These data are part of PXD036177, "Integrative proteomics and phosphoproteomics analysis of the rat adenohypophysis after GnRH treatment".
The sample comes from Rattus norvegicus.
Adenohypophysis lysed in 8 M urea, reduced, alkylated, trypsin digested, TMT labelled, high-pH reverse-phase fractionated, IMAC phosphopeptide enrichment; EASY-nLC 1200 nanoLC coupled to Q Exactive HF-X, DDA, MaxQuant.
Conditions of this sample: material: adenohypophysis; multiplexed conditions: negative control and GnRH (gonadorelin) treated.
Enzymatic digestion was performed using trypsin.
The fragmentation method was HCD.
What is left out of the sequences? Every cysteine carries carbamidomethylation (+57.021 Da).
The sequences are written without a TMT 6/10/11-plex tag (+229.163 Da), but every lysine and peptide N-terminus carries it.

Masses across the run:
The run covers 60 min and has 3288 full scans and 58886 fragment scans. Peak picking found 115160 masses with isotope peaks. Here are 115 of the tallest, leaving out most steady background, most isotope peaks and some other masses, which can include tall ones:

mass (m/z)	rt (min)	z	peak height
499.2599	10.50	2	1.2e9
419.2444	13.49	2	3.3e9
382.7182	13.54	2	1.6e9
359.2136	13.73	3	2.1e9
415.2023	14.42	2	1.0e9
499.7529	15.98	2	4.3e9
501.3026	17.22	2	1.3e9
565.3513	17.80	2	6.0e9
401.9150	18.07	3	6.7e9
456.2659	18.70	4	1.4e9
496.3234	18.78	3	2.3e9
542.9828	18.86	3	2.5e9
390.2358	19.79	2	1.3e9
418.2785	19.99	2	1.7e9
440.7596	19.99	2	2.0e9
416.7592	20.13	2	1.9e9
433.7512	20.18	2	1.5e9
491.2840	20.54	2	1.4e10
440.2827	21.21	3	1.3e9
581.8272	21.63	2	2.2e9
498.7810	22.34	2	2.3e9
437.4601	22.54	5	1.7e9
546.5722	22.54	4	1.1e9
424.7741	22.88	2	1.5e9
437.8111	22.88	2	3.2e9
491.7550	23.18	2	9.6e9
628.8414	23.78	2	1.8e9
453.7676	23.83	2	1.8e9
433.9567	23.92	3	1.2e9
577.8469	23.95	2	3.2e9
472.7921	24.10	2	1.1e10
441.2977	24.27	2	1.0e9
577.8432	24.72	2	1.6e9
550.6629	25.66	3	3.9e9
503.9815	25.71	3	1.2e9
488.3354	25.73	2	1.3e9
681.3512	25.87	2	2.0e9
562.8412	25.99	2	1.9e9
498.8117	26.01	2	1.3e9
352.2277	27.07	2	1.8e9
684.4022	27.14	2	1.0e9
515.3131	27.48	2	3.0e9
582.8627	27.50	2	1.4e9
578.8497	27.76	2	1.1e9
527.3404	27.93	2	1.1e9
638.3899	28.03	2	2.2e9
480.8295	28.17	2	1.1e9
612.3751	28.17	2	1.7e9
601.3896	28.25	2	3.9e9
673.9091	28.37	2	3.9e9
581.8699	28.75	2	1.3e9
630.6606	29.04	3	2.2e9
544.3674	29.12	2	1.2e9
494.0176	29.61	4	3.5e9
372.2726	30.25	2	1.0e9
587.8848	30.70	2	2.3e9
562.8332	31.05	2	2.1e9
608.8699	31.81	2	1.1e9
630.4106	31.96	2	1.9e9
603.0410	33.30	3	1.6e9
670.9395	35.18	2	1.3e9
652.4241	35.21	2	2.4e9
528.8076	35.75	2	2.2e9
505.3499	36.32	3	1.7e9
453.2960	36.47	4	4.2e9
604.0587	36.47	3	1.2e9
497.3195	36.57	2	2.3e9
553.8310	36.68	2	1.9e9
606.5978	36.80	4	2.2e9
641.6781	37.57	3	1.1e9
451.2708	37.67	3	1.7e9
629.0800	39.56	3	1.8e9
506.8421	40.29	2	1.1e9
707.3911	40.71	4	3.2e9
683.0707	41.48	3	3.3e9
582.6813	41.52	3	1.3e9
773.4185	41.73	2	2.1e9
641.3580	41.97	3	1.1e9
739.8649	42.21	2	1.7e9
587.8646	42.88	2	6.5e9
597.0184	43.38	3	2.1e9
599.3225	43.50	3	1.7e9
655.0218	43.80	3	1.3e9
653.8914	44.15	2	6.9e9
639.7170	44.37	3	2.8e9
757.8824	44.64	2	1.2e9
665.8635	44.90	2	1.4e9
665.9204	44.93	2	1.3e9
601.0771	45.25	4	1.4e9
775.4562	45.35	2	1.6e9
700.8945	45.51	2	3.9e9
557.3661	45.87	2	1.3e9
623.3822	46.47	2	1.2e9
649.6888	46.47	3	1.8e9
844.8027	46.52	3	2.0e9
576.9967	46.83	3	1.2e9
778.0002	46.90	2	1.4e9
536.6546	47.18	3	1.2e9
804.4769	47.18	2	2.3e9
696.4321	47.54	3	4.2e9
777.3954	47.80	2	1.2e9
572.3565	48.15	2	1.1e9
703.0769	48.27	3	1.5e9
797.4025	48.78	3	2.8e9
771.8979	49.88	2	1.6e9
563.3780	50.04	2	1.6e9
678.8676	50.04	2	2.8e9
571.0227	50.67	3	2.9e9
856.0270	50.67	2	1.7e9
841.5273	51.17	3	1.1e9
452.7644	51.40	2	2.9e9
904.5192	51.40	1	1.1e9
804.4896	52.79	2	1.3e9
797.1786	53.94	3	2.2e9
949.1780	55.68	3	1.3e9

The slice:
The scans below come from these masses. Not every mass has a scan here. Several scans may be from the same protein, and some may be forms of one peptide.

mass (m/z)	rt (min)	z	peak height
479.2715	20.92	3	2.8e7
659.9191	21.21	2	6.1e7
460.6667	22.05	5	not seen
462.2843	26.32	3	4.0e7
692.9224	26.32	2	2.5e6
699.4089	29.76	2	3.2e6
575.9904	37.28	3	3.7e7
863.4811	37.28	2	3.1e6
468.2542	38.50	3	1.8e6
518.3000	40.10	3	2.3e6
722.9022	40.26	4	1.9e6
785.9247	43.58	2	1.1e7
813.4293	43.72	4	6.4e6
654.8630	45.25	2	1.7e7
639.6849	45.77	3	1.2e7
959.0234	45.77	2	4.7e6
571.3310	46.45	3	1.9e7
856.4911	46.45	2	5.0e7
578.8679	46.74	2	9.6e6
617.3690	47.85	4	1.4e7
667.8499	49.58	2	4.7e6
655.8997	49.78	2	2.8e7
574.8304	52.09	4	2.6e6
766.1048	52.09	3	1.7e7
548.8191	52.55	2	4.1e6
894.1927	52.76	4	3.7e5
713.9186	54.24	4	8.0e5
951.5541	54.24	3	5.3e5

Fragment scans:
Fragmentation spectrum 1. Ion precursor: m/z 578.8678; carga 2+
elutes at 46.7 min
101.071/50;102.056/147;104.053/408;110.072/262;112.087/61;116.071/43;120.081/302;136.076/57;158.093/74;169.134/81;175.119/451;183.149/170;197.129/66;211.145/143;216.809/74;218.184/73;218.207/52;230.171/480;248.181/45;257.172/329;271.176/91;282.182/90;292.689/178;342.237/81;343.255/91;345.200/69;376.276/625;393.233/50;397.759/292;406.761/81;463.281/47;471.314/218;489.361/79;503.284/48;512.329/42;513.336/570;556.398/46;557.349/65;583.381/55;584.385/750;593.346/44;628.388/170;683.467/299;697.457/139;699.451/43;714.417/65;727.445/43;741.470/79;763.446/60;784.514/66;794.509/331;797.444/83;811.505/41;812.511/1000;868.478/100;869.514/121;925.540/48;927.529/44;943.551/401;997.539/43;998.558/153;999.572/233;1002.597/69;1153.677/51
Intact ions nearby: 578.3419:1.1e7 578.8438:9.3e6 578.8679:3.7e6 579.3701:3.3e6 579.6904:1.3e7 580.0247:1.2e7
Sequence: DLGLLQLR (confidence 90%)
Fragment assignments:
175.119: y1 +R
699.451: y6
345.200: b1 +D
628.388: b4 +LGL
741.470: b5 +L
158.093: y1-NH3
271.176: y2-NH3
101.071: immonium Q
112.087: immonium R-NH3
230.171: intact tag

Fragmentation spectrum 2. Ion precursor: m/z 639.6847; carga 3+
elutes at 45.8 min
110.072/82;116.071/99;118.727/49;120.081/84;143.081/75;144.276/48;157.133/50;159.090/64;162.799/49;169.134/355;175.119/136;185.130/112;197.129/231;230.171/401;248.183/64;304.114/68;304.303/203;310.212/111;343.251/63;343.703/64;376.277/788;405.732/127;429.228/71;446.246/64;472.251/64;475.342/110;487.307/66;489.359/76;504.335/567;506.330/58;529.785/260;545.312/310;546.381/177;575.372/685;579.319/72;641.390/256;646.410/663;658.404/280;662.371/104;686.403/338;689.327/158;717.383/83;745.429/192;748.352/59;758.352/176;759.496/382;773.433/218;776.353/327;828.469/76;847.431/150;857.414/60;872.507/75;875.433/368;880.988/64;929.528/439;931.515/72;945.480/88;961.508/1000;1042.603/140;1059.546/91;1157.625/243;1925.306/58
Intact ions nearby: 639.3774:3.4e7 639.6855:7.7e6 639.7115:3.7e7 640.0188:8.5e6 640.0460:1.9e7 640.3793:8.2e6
Sequence: TDQDSVIGVSPAVMIR (confidence 99%)
Fragment assignments:
175.119: y1 +R
686.403: y6
343.703: y6²⁺
773.433: y7 +S
872.507: y8 +V
929.528: y9 +G
1042.603: y10 +I
446.246: b2 +TD
689.327: b4 +QD
776.353: b5 +S
875.433: b6 +V
758.352: b5-H2O
857.414: b6-H2O
847.431: a6
230.171: intact tag
Another precursor seems to contribute: SLDLSTDPVLAAQK (3+), giving y1 376.277, y2 504.335, b3 545.312, y3 575.372, y4 646.410, b5 745.429, y5 759.496, b7 961.508, b9 1157.625

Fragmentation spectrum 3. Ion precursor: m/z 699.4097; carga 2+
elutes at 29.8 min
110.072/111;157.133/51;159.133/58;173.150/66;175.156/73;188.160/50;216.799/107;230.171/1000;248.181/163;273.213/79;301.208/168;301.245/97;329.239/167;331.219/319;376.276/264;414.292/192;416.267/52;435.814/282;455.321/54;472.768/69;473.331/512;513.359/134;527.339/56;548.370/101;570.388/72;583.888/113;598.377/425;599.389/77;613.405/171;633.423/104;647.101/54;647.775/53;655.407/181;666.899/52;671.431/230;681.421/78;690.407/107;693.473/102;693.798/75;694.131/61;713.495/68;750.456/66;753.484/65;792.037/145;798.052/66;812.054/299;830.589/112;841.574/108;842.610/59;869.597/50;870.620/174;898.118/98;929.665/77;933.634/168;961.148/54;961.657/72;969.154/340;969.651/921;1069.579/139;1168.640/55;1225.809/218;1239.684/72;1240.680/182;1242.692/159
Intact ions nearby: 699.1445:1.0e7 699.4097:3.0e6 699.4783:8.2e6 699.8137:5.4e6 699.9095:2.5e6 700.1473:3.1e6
Sequence: VSTMSSSIK (confidence 50%)
Fragment assignments:
376.276: y1 +K
750.456: y5
1069.579: y8 +STM
329.239: b1 +V
416.267: b2 +S
301.245: a1
690.407: p-H2O²⁺
230.171: intact tag

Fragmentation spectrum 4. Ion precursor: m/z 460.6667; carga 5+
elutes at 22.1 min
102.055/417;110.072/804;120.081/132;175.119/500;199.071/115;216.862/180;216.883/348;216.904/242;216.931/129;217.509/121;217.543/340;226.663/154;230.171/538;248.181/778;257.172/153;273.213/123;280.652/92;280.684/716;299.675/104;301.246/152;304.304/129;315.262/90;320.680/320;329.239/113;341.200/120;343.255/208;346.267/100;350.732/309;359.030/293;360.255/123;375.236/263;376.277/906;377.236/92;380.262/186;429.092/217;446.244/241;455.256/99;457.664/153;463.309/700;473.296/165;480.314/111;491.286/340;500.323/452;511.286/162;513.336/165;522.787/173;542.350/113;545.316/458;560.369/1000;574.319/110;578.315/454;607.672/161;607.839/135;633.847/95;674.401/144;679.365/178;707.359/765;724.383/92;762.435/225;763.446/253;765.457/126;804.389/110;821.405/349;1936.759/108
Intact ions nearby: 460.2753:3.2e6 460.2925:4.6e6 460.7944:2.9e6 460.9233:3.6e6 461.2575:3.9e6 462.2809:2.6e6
Sequence: no reliable match

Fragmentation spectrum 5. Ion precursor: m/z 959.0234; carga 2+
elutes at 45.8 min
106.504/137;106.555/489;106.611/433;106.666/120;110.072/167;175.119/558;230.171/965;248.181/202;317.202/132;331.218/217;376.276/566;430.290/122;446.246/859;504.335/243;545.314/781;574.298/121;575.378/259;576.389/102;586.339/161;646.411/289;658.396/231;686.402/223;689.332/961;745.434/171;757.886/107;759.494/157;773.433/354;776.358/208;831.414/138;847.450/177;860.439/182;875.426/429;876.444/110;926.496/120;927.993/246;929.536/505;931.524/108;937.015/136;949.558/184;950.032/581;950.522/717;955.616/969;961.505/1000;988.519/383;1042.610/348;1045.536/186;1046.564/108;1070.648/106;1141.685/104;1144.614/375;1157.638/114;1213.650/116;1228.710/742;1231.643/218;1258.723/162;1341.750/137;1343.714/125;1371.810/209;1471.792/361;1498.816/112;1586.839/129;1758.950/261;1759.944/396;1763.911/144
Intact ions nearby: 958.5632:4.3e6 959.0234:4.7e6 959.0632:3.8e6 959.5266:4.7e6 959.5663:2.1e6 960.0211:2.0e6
The same neutral mass as scan 2, at another charge and at about the same time. The peaks in common include scan 2's b4, b5, b6, y1, y6, y7, y9 and y10.
Sequence: TDQDSVIGVSPAVMIR (confidence 99%)
Fragment assignments:
175.119: y1 +R
686.402: y6
773.433: y7 +S
929.536: y9 +GV
1042.610: y10 +I
1141.685: y11 +V
1228.710: y12 +S
1343.714: y13 +D
1471.792: y14 +Q
1586.839: y15 +D
331.218: b1 +T
446.246: b2 +D
574.298: b3 +Q
689.332: b4 +D
776.358: b5 +S
875.426: b6 +V
988.519: b7 +I
1045.536: b8 +G
1144.614: b9 +V
1231.643: b10 +S
1498.816: b13 +PAV
1213.650: b10-H2O
950.032: p-H2O²⁺
950.522: p-NH3²⁺
230.171: intact tag
Another precursor seems to contribute: SLDLSTDPVLAAQK (2+), giving y1 376.276, b2 430.290, y2 504.335, b3 545.314, y4 646.411, b4 658.396, b5 745.434, y5 759.494, y7 955.616, b7 961.505, y8 1070.648, y10 1258.723, b11 1341.750, y11 1371.810

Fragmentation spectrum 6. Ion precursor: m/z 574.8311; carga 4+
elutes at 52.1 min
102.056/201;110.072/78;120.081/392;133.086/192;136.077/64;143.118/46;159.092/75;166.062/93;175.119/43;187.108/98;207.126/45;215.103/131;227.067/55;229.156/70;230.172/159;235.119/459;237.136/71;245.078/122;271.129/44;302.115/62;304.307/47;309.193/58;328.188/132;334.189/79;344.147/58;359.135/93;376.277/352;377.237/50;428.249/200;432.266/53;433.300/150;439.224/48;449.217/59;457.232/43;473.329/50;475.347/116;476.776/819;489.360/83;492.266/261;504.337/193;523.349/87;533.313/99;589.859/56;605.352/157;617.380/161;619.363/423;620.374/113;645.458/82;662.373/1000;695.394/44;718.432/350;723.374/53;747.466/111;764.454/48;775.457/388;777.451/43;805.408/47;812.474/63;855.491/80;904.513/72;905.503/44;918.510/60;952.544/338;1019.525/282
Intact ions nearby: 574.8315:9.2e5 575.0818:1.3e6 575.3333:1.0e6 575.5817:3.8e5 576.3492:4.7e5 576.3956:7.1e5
Sequence: FDLGLEDVLIPHVDAGK (confidence 99%)
Fragment assignments:
376.277: y1 +K
433.300: y2 +G
504.337: y3 +A
619.363: y4 +D
718.432: y5 +V
855.491: y6 +H
428.249: y6²⁺
952.544: y7 +P
476.776: y7²⁺
533.313: y8²⁺ +I
589.859: y9²⁺ +L
377.237: b1 +F
492.266: b2 +D
605.352: b3 +L
662.373: b4 +G
775.457: b5 +L
1019.525: b7 +ED
747.466: a5
187.108: internal DV-CO
207.126: internal PH-CO
215.103: internal DV
227.067: internal ED-H2O
235.119: internal PH
237.136: internal HV
245.078: internal ED
328.188: internal DVL
334.189: internal PHV
344.147: internal EDV
449.217: internal PHVD
457.232: internal LEDV
102.056: immonium E
110.072: immonium H
120.081: immonium F
230.172: intact tag

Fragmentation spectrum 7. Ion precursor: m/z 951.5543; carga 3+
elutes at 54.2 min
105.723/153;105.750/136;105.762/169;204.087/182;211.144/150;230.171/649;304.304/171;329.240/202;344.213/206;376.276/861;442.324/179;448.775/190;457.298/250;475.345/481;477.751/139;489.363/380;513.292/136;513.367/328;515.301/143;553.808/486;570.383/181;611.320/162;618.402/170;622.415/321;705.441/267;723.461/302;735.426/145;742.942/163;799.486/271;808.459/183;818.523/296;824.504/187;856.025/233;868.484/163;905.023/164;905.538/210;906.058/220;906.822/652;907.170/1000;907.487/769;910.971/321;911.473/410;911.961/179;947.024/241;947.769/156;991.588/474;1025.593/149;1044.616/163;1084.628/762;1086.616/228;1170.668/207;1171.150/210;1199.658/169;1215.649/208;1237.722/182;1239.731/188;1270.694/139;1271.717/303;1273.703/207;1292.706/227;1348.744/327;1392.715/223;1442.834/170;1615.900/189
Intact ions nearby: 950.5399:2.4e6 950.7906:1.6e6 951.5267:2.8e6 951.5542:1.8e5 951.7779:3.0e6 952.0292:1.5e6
Sequence: VIAPTNAEVLPILPEPESLELK with a sodium ion in place of a proton (+21.982 Da) (unlocalised) (confidence 90%)
Fragment assignments:
376.276: y1 +K
489.363: y2 +L
618.402: y3 +E
818.523: y5 +SL
1044.616: y7 +PE
1292.706: y9 +PE[Cation:Na]
1615.900: y12 +PIL
808.459: y12²⁺
1170.668: y19²⁺
329.240: b1 +V
442.324: b2 +I
513.367: b3 +A
1025.593: b8
1237.722: b10 +VL
905.538: y14-H2O²⁺
230.171: intact tag

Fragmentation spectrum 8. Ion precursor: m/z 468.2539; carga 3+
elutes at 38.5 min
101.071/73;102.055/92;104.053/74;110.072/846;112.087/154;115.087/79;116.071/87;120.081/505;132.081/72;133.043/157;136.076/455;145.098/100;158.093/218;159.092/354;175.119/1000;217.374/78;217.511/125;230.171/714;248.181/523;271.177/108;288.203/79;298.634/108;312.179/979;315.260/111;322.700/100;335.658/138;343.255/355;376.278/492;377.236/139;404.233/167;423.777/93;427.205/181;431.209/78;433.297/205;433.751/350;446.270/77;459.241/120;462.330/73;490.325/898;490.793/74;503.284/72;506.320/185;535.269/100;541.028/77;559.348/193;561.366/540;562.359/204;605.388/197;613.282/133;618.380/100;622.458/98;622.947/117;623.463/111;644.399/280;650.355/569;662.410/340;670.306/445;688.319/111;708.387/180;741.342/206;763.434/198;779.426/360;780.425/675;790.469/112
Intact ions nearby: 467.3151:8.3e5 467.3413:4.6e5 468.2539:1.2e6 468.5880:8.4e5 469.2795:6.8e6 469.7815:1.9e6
Sequence: LFATAGWDHR (confidence 99%)
Fragment assignments:
175.119: y1 +R
312.179: y2 +H
427.205: y3 +D
613.282: y4 +W
670.306: y5 +G
335.658: y5²⁺
741.342: y6 +A
343.255: b1 +L
490.325: b2 +F
561.366: b3 +A
662.410: b4 +T
790.469: b6 +AG
158.093: y1-NH3
298.634: y4-NH3²⁺
644.399: b4-H2O
315.260: a1
462.330: a2
110.072: immonium H
112.087: immonium R-NH3
120.081: immonium F
159.092: immonium W
230.171: intact tag

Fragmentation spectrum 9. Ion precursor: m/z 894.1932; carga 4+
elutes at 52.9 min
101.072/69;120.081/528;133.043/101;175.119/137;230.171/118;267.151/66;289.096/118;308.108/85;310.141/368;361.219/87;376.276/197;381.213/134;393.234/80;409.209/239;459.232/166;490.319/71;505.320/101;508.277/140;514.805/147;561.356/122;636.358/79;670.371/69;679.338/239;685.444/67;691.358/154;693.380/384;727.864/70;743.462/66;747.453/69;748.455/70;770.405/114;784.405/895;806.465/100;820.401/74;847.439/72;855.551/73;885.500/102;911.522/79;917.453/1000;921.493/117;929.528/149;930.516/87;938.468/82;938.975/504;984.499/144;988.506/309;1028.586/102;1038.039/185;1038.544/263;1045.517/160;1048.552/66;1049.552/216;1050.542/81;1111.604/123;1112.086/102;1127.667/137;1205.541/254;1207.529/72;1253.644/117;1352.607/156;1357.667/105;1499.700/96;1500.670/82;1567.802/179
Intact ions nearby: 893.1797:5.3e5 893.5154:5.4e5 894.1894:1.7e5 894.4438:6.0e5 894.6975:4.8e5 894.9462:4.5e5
Sequence: YPLEDHPEFPLPPDVVFFCQPEGCLSVR (confidence 99%)
Fragment assignments:
175.119: y1 +R
361.219: y3 +SV
691.358: y6 +GCL
820.401: y7 +E
917.453: y8 +P
459.232: y8²⁺
1045.517: y9 +Q
1205.541: y10 +C
1352.607: y11 +F
393.234: b1 +Y
847.439: b5
984.499: b6 +H
1357.667: b9 +PEF
679.338: b9²⁺
727.864: b10²⁺ +P
1567.802: b11 +L
784.405: b11²⁺
938.975: b14²⁺ +PPD
988.506: b15²⁺ +V
1038.039: b16²⁺ +V
289.096: internal CQ
308.108: internal FC
310.141: internal PPD
409.209: internal PPDV
508.277: internal PPDVV
101.072: immonium Q
120.081: immonium F
133.043: immonium C(cam)
230.171: intact tag
1038.544: b16²⁺+i

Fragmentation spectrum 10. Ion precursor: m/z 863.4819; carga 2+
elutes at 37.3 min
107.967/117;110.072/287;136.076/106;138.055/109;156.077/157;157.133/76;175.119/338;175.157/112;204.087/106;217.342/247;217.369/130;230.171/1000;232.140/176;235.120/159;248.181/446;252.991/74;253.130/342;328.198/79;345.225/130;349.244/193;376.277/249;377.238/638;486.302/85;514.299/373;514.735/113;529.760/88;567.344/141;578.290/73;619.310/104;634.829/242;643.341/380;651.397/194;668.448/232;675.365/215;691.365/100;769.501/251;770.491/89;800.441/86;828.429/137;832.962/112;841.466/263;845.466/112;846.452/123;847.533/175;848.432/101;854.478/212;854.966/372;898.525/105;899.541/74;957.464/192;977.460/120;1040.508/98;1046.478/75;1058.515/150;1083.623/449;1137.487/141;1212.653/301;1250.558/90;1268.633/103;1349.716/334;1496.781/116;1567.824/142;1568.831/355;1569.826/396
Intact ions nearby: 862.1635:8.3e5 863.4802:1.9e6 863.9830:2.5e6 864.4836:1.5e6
Sequence: FHEGQETPLLLGR (confidence 99%)
Fragment assignments:
175.119: y1 +R
232.140: y2 +G
345.225: y3 +L
668.448: y6 +PLL
769.501: y7 +T
898.525: y8 +E
1083.623: y10 +GQ
1212.653: y11 +E
1349.716: y12 +H
675.365: y12²⁺
377.238: b1 +F
514.299: b2 +H
643.341: b3 +E
828.429: b5 +GQ
957.464: b6 +E
1058.515: b7 +T
529.760: b7²⁺
578.290: b8²⁺ +P
1268.633: b9 +L
634.829: b9²⁺
691.365: b10²⁺ +L
328.198: y3-NH3
1040.508: b7-H2O
349.244: a1
486.302: a2
854.478: p-H2O²⁺
854.966: p-NH3²⁺
110.072: immonium H
230.171: intact tag

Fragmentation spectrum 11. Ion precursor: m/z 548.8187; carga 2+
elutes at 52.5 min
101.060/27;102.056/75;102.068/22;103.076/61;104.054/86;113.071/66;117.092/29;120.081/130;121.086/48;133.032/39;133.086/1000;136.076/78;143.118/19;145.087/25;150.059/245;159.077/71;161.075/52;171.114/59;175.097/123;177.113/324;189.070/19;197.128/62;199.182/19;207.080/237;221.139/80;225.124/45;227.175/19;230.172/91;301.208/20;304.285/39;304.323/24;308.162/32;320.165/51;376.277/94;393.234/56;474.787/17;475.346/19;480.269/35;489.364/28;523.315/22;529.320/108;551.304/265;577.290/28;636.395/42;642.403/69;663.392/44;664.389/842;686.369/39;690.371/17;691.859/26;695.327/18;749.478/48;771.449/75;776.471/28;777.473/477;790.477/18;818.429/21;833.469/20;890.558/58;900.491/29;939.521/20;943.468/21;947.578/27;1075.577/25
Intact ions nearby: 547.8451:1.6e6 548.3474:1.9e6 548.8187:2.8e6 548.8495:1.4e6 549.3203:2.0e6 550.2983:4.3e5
Sequence: YSALILGM (confidence 99%)
Fragment assignments:
150.059: y1 +M
207.080: y2 +G
320.165: y3 +L
393.234: b1 +Y
480.269: b2 +S
551.304: b3 +A
664.389: b4 +L
777.473: b5 +I
890.558: b6 +L
947.578: b7 +G
189.070: y2-H2O
636.395: a4
749.478: a5
143.118: internal LG-CO
159.077: internal SA
171.114: internal LG
199.182: internal LI-CO
227.175: internal LI
104.054: immonium M
136.076: immonium Y
230.172: intact tag

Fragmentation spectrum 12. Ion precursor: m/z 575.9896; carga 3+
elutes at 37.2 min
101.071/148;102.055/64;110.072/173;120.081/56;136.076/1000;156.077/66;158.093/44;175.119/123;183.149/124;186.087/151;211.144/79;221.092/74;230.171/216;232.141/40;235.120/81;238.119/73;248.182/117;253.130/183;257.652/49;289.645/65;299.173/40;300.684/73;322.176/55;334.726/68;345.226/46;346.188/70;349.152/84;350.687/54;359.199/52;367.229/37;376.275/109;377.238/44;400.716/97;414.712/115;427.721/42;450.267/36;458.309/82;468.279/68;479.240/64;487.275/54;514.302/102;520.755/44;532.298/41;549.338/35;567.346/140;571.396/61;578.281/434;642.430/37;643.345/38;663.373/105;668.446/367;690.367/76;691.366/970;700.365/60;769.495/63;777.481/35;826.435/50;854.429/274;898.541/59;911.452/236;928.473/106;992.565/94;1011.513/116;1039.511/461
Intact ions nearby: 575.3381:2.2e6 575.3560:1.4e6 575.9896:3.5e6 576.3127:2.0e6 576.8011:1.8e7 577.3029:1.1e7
Same neutral mass as scan 10, in a different charge state and at about the same time. The peaks in common include scan 10's b8²⁺, b10²⁺, y1, y2, y3, y6, y7 and y8.
Sequence: FHEGQETPLLLGR (confidence 99%)
Fragment assignments:
175.119: y1 +R
232.141: y2 +G
345.226: y3 +L
458.309: y4 +L
571.396: y5 +L
668.446: y6 +P
334.726: y6²⁺
769.495: y7 +T
898.541: y8 +E
377.238: b1 +F
514.302: b2 +H
257.652: b2²⁺
643.345: b3 +E
322.176: b3²⁺
700.365: b4 +G
350.687: b4²⁺
414.712: b5²⁺ +Q
479.240: b6²⁺ +E
578.281: b8²⁺ +TP
691.366: b10²⁺ +LL
158.093: y1-NH3
520.755: b7-H2O²⁺
101.071: immonium Q
102.055: immonium E
110.072: immonium H
120.081: immonium F
230.171: intact tag

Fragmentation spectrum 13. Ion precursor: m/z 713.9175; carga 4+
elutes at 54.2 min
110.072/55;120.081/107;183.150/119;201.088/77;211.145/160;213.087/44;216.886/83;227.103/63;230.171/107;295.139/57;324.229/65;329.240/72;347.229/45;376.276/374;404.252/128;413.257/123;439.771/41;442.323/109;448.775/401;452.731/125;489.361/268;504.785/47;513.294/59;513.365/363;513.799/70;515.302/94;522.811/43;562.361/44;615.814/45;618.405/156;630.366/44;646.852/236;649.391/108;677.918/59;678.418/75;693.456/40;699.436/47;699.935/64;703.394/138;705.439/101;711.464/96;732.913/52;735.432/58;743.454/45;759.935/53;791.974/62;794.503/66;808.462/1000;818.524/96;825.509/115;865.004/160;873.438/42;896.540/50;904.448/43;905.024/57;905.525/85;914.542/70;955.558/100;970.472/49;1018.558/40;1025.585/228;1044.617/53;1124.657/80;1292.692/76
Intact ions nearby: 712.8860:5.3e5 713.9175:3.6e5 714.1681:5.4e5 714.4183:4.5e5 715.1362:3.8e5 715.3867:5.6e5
Same neutral mass as scan 7, at another charge and at about the same time. Recurring here: that scan's b8, y1, y2, y3, y5, y7, y9 and y12²⁺.
Sequence: VIAPTNAEVLPILPEPESLELK and a sodium ion in place of a proton (+21.982 Da), position not fixed by the fragments (confidence 90%)
Fragment assignments:
376.276: y1 +K
489.361: y2 +L
618.405: y3 +E
818.524: y5 +SL
1044.617: y7 +PE
522.811: y7²⁺
1292.692: y9 +PE[Cation:Na]
646.852: y9²⁺
703.394: y10²⁺ +L
759.935: y11²⁺ +I
808.462: y12²⁺ +P
865.004: y13²⁺ +L
914.542: y14²⁺ +V
329.240: b1 +V
442.323: b2 +I
513.365: b3 +A
711.464: b5 +PT
825.509: b6 +N
896.540: b7 +A
1025.585: b8 +E
1124.657: b9 +V
905.525: y14-H2O²⁺
693.456: b5-H2O
183.150: internal LP-CO
201.088: internal AE
211.145: internal LP
227.103: internal PE
324.229: internal LPI
230.171: intact tag

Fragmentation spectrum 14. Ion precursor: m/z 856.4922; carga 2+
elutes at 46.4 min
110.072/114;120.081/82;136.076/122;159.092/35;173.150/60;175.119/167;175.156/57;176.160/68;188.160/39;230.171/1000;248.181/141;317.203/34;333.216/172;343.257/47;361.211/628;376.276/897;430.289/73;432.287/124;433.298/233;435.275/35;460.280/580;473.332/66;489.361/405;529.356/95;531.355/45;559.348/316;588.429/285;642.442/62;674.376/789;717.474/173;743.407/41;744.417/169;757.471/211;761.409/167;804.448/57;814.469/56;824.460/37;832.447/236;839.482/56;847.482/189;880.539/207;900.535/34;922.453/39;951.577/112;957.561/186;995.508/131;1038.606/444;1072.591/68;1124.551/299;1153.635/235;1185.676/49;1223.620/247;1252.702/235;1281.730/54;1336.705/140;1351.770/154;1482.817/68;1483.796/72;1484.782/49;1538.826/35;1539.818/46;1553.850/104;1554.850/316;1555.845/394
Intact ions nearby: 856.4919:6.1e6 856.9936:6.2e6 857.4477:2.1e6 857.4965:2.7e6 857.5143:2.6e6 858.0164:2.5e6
Sequence: MVVDSAYEVIK (confidence 99%)
Fragment assignments:
376.276: y1 +K
489.361: y2 +I
588.429: y3 +V
717.474: y4 +E
880.539: y5 +Y
951.577: y6 +A
1038.606: y7 +S
1153.635: y8 +D
1252.702: y9 +V
1351.770: y10 +V
361.211: b1 +M
460.280: b2 +V
559.348: b3 +V
674.376: b4 +D
761.409: b5 +S
832.447: b6 +A
995.508: b7 +Y
1124.551: b8 +E
1223.620: b9 +V
1336.705: b10 +I
333.216: a1
432.287: a2
531.355: a3
804.448: a6
847.482: p-H2O²⁺
136.076: immonium Y
230.171: intact tag

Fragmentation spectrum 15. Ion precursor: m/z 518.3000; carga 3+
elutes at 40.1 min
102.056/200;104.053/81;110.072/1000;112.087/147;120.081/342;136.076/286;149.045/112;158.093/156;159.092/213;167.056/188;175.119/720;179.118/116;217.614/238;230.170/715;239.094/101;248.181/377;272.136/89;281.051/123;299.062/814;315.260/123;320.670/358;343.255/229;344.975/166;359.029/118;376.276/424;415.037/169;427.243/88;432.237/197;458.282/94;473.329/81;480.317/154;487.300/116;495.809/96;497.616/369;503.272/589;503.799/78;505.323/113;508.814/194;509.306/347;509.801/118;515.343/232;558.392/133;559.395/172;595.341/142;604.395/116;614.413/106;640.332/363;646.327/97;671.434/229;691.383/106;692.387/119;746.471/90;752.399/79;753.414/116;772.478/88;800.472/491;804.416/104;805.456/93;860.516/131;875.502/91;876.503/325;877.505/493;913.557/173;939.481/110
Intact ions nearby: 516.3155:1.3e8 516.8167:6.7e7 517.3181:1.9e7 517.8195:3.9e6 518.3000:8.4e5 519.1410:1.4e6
Sequence: LATVGELHAAWR (confidence 99%)
Fragment assignments:
175.119: y1 +R
432.237: y3 +AW
503.272: y4 +A
640.332: y5 +H
320.670: y5²⁺
753.414: y6 +L
939.481: y8 +GE
343.255: b1 +L
515.343: b3 +AT
614.413: b4 +V
671.434: b5 +G
800.472: b6 +E
913.557: b7 +L
158.093: y1-NH3
315.260: a1
772.478: a6
102.056: immonium E
110.072: immonium H
112.087: immonium R-NH3
159.092: immonium W
230.170: intact tag

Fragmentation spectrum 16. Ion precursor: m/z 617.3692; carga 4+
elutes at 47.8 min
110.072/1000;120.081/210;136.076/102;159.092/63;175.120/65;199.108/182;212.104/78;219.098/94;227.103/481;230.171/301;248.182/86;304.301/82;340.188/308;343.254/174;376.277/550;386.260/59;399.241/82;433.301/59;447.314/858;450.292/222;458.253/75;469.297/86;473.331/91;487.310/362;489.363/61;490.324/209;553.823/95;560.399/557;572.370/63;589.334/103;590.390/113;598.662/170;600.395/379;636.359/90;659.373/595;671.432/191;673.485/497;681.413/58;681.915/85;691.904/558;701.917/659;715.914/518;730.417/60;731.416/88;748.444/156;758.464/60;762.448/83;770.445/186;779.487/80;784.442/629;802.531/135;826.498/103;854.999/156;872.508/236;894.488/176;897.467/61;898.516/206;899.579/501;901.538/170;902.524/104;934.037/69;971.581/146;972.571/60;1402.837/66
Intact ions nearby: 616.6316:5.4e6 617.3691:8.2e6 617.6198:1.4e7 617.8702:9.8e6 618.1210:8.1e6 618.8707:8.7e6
Sequence: none found

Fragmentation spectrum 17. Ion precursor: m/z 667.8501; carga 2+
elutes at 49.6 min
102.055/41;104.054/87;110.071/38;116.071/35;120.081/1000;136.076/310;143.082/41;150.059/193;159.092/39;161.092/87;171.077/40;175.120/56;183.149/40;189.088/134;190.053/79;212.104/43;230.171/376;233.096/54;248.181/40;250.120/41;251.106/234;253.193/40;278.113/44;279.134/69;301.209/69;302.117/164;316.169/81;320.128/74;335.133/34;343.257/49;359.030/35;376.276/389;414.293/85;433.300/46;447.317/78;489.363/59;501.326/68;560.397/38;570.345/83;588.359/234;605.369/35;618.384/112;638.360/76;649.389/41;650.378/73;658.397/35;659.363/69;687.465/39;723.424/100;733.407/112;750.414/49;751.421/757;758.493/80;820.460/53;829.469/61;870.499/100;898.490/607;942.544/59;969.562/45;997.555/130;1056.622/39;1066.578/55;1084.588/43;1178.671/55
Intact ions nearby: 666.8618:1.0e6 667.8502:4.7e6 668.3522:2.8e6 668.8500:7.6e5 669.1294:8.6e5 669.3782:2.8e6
Sequence: AISSYFVSTM (confidence 99%)
Fragment assignments:
150.059: y1 +M
251.106: y2 +T
301.209: b1 +A
414.293: b2 +I
501.326: b3 +S
588.359: b4 +S
751.421: b5 +Y
898.490: b6 +F
997.555: b7 +V
1084.588: b8 +S
233.096: y2-H2O
320.128: y3-H2O
570.345: b4-H2O
733.407: b5-H2O
1066.578: b8-H2O
723.424: a5
870.499: a6
969.562: a7
161.092: internal ST-CO
171.077: internal ST-H2O
189.088: internal ST
104.054: immonium M
120.081: immonium F
136.076: immonium Y
230.171: intact tag

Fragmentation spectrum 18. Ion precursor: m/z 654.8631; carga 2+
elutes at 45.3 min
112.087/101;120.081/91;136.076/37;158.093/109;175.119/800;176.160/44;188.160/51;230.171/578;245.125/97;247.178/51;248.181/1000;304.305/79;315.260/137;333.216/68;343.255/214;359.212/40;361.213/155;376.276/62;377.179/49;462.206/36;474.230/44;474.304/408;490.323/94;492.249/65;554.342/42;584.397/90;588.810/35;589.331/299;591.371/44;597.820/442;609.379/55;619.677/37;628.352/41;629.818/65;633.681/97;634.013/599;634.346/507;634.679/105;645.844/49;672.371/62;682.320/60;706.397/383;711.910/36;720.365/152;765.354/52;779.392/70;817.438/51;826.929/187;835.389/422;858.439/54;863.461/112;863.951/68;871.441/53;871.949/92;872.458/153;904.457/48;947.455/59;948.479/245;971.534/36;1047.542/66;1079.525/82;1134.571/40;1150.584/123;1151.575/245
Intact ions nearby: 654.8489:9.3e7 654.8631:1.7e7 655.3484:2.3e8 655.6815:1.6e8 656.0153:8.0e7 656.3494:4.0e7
Sequence: EIEAWIYR (confidence 50%)
Fragment assignments:
175.119: y1 +R
359.212: b1 +E
672.371: b4 +IEA
858.439: b5 +W
971.534: b6 +I
158.093: y1-NH3
645.844: p-H2O²⁺
112.087: immonium R-NH3
136.076: immonium Y
230.171: intact tag
Another precursor seems to contribute: MMLDDIVSR (2+), giving y4 474.304, b2 492.249, y5 589.331, y7 817.438, b5 835.389, y8 948.479, b7 1047.542, b8 1134.571

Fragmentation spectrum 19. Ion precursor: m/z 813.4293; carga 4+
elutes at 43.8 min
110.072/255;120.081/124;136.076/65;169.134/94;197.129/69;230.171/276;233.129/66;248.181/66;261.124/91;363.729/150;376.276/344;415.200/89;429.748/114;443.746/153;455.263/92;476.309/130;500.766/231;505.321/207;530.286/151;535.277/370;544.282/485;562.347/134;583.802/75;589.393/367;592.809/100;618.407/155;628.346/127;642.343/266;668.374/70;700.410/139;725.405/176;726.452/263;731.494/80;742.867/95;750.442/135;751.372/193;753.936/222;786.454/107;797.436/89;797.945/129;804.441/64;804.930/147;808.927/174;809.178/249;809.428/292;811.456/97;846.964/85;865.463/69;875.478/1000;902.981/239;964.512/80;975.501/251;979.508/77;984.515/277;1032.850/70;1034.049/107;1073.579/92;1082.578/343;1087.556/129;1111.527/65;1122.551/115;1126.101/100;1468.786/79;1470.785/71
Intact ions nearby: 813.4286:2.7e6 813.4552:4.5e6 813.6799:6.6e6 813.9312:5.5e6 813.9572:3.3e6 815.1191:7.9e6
Sequence: FVIHCNSPVW[Dioxidation]GADKCEELLEK (confidence 90%)
Fragment assignments:
376.276: y1 +K
505.321: y2 +E
618.407: y3 +L
731.494: y4 +L
753.936: y8²⁺
811.456: y9²⁺ +D
846.964: y10²⁺ +A
875.478: y11²⁺ +G
984.515: y12²⁺ +W[Dioxidation]
1034.049: y13²⁺ +V
1082.578: y14²⁺ +P
1126.101: y15²⁺ +S
476.309: b2 +FV
589.393: b3 +I
726.452: b4 +H
363.729: b4²⁺
443.746: b5²⁺ +C
500.766: b6²⁺ +N
1087.556: b7 +S
544.282: b7²⁺
592.809: b8²⁺ +P
642.343: b9²⁺ +V
751.372: b10²⁺ +W[Dioxidation]
975.501: y12-H2O²⁺
1073.579: y14-H2O²⁺
535.277: b7-H2O²⁺
583.802: b8-H2O²⁺
742.867: b10-NH3²⁺
1122.551: b15-H2O²⁺
808.927: p-H2O⁴⁺
809.178: p-NH3⁴⁺
169.134: internal PV-CO
197.129: internal PV
415.200: internal PVW[Dioxidation]
110.072: immonium H
120.081: immonium F
230.171: intact tag
809.428: p-NH3⁴⁺+i

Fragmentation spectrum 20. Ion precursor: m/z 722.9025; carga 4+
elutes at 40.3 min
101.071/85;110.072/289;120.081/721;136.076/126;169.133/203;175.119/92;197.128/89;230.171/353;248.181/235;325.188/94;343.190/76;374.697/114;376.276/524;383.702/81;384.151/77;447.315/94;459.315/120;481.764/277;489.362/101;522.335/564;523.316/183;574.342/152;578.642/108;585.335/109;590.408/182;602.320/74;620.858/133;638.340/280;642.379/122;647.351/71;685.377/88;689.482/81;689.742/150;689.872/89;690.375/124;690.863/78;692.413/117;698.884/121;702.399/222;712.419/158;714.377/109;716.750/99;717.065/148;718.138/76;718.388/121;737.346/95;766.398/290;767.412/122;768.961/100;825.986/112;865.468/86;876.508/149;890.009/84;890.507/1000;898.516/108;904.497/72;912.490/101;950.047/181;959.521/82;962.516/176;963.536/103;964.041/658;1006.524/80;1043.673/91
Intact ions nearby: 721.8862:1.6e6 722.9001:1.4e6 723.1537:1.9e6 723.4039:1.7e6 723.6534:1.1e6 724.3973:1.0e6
Sequence: QQSIKPGPELGGEFPVQDM[Oxidation]K (confidence 99%)
Fragment assignments:
376.276: y1 +K
523.316: y2 +M[Oxidation]
638.340: y3 +D
766.398: y4 +Q
383.702: y4²⁺
865.468: y5 +V
962.516: y6 +P
481.764: y6²⁺
1043.673: b5
522.335: b5²⁺
712.419: b9²⁺
768.961: b10²⁺ +L
825.986: b12²⁺ +GG
890.507: b13²⁺ +E
964.041: b14²⁺ +F
459.315: y2-CH4SO
574.342: y3-CH4SO
702.399: y4-CH4SO
374.697: y4-H2O²⁺
963.536: p³⁺
169.133: internal PV-CO
197.128: internal PV
325.188: internal PVQ
101.071: immonium Q
120.081: immonium F
230.171: intact tag

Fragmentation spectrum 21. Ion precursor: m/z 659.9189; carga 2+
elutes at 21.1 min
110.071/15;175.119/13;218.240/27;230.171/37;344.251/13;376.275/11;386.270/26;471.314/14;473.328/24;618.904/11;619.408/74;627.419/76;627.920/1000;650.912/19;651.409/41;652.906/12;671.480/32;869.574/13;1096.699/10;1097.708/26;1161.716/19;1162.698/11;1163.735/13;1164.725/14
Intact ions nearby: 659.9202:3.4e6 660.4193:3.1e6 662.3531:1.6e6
Sequence: RVTIM[Oxidation]PK (confidence 45%)
Fragment assignments:
376.275: y1 +K
473.328: y2 +P
386.270: b1 +R
627.920: p-CH4SO²⁺
650.912: p-H2O²⁺
651.409: p-NH3²⁺
230.171: intact tag

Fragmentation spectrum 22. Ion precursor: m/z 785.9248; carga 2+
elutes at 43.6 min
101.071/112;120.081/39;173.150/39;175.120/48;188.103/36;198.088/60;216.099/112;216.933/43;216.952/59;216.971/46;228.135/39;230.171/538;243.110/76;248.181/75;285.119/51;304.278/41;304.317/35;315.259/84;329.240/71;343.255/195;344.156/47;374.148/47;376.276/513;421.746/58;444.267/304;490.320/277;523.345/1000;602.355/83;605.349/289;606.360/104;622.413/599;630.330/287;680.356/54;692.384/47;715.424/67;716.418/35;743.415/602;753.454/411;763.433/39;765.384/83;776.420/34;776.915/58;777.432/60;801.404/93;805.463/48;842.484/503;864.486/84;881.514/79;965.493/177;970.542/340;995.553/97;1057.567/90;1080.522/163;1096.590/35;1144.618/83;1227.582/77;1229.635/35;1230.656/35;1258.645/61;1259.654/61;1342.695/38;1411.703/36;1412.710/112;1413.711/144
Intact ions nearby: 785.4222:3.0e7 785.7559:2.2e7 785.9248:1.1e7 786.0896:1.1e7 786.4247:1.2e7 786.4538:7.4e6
Sequence: unassigned

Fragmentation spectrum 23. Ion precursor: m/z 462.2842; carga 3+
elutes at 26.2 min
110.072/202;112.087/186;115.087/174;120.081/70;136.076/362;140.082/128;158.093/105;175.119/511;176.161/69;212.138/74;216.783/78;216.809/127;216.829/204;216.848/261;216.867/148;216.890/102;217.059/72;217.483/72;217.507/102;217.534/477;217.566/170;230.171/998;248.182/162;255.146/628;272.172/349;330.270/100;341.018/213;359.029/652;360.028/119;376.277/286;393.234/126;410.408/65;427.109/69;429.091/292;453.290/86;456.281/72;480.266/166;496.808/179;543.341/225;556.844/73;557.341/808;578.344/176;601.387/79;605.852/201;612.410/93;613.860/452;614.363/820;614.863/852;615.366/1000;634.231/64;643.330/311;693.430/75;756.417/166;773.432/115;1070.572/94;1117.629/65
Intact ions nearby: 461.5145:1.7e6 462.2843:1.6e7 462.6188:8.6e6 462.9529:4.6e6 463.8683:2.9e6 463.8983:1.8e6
Sequence: YSYLKPR (confidence 99%)
Fragment assignments:
175.119: y1 +R
272.172: y2 +P
453.290: y5²⁺ +YLK
496.808: y6²⁺ +S
393.234: b1 +Y
480.266: b2 +S
643.330: b3 +Y
756.417: b4 +L
557.341: b5²⁺ +K
158.093: y1-NH3
255.146: y2-NH3
456.281: p-H2O³⁺
112.087: immonium R-NH3
136.076: immonium Y
230.171: intact tag

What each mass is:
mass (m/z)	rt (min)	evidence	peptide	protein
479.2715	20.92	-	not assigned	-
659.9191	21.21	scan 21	RVTIM[Oxidation]PK (only a guess)	Histone H3.1 (Q6LED0) (or a close relative), if the peptide is right
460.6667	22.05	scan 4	not assigned	-
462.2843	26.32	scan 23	YSYLKPR	Atp5me
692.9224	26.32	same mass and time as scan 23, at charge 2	YSYLKPR	Atp5me
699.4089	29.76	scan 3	VSTMSSSIK (uncertain)	Macroh2a1, if the peptide is right
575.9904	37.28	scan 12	FHEGQETPLLLGR	Madd
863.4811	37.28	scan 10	FHEGQETPLLLGR	Madd
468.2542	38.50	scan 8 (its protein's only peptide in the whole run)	LFATAGWDHR	Gnb1l (rests on one peptide)
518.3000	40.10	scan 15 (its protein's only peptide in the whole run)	LATVGELHAAWR	Vcan (rests on one peptide)
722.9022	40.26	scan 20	QQSIKPGPELGGEFPVQDM[Oxidation]K	Madd
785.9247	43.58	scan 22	not assigned	-
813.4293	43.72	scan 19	FVIHCNSPVW[Dioxidation]GADKCEELLEK	Macroh2a1
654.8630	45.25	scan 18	EIEAWIYR (uncertain)	Madd, if the peptide is right
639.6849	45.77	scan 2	TDQDSVIGVSPAVMIR	Madd
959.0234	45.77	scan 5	TDQDSVIGVSPAVMIR	Madd
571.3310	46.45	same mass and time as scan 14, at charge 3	MVVDSAYEVIK	Ldhb
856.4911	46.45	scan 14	MVVDSAYEVIK	Ldhb
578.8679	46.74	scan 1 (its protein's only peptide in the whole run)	DLGLLQLR	Ttc39b (rests on one peptide)
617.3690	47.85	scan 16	not assigned	-
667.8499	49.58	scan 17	AISSYFVSTM	Macroh2a1
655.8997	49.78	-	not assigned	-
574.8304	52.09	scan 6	FDLGLEDVLIPHVDAGK	Man1a2
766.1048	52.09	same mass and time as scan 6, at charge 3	FDLGLEDVLIPHVDAGK	Man1a2
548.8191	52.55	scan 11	YSALILGM	Atp5me
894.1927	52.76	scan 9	YPLEDHPEFPLPPDVVFFCQPEGCLSVR	Madd
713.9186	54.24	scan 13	VIAPTNAEVLPILPEPESLELK with a sodium ion in place of a proton (+21.982 Da) (unlocalised)	Madd
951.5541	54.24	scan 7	VIAPTNAEVLPILPEPESLELK plus a sodium ion in place of a proton (+21.982 Da), site not determined	Madd

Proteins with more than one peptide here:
- Scans 2, 5, 7, 9, 10, 12, 13 and 20: 5 peptides of MAP kinase-activating death domain protein (Madd, O08873). These scans cover residues 37-64, 403-424, 447-459, 1135-1150 and 1488-1507 of its 1602 residues. Scan 18 may belong here too.
- Scans 11 and 23: 2 peptides of ATP synthase F(0) complex subunit e, mitochondrial (Atp5me, P29419). These scans cover residues 16-23 and 30-36 of its 71 residues.
- Scans 17 and 19: 2 peptides of Core histone macro-H2A.1 (Macroh2a1, Q02874). These scans cover residues 268-288 and 329-338 of its 368 residues. Scan 3 may belong here too.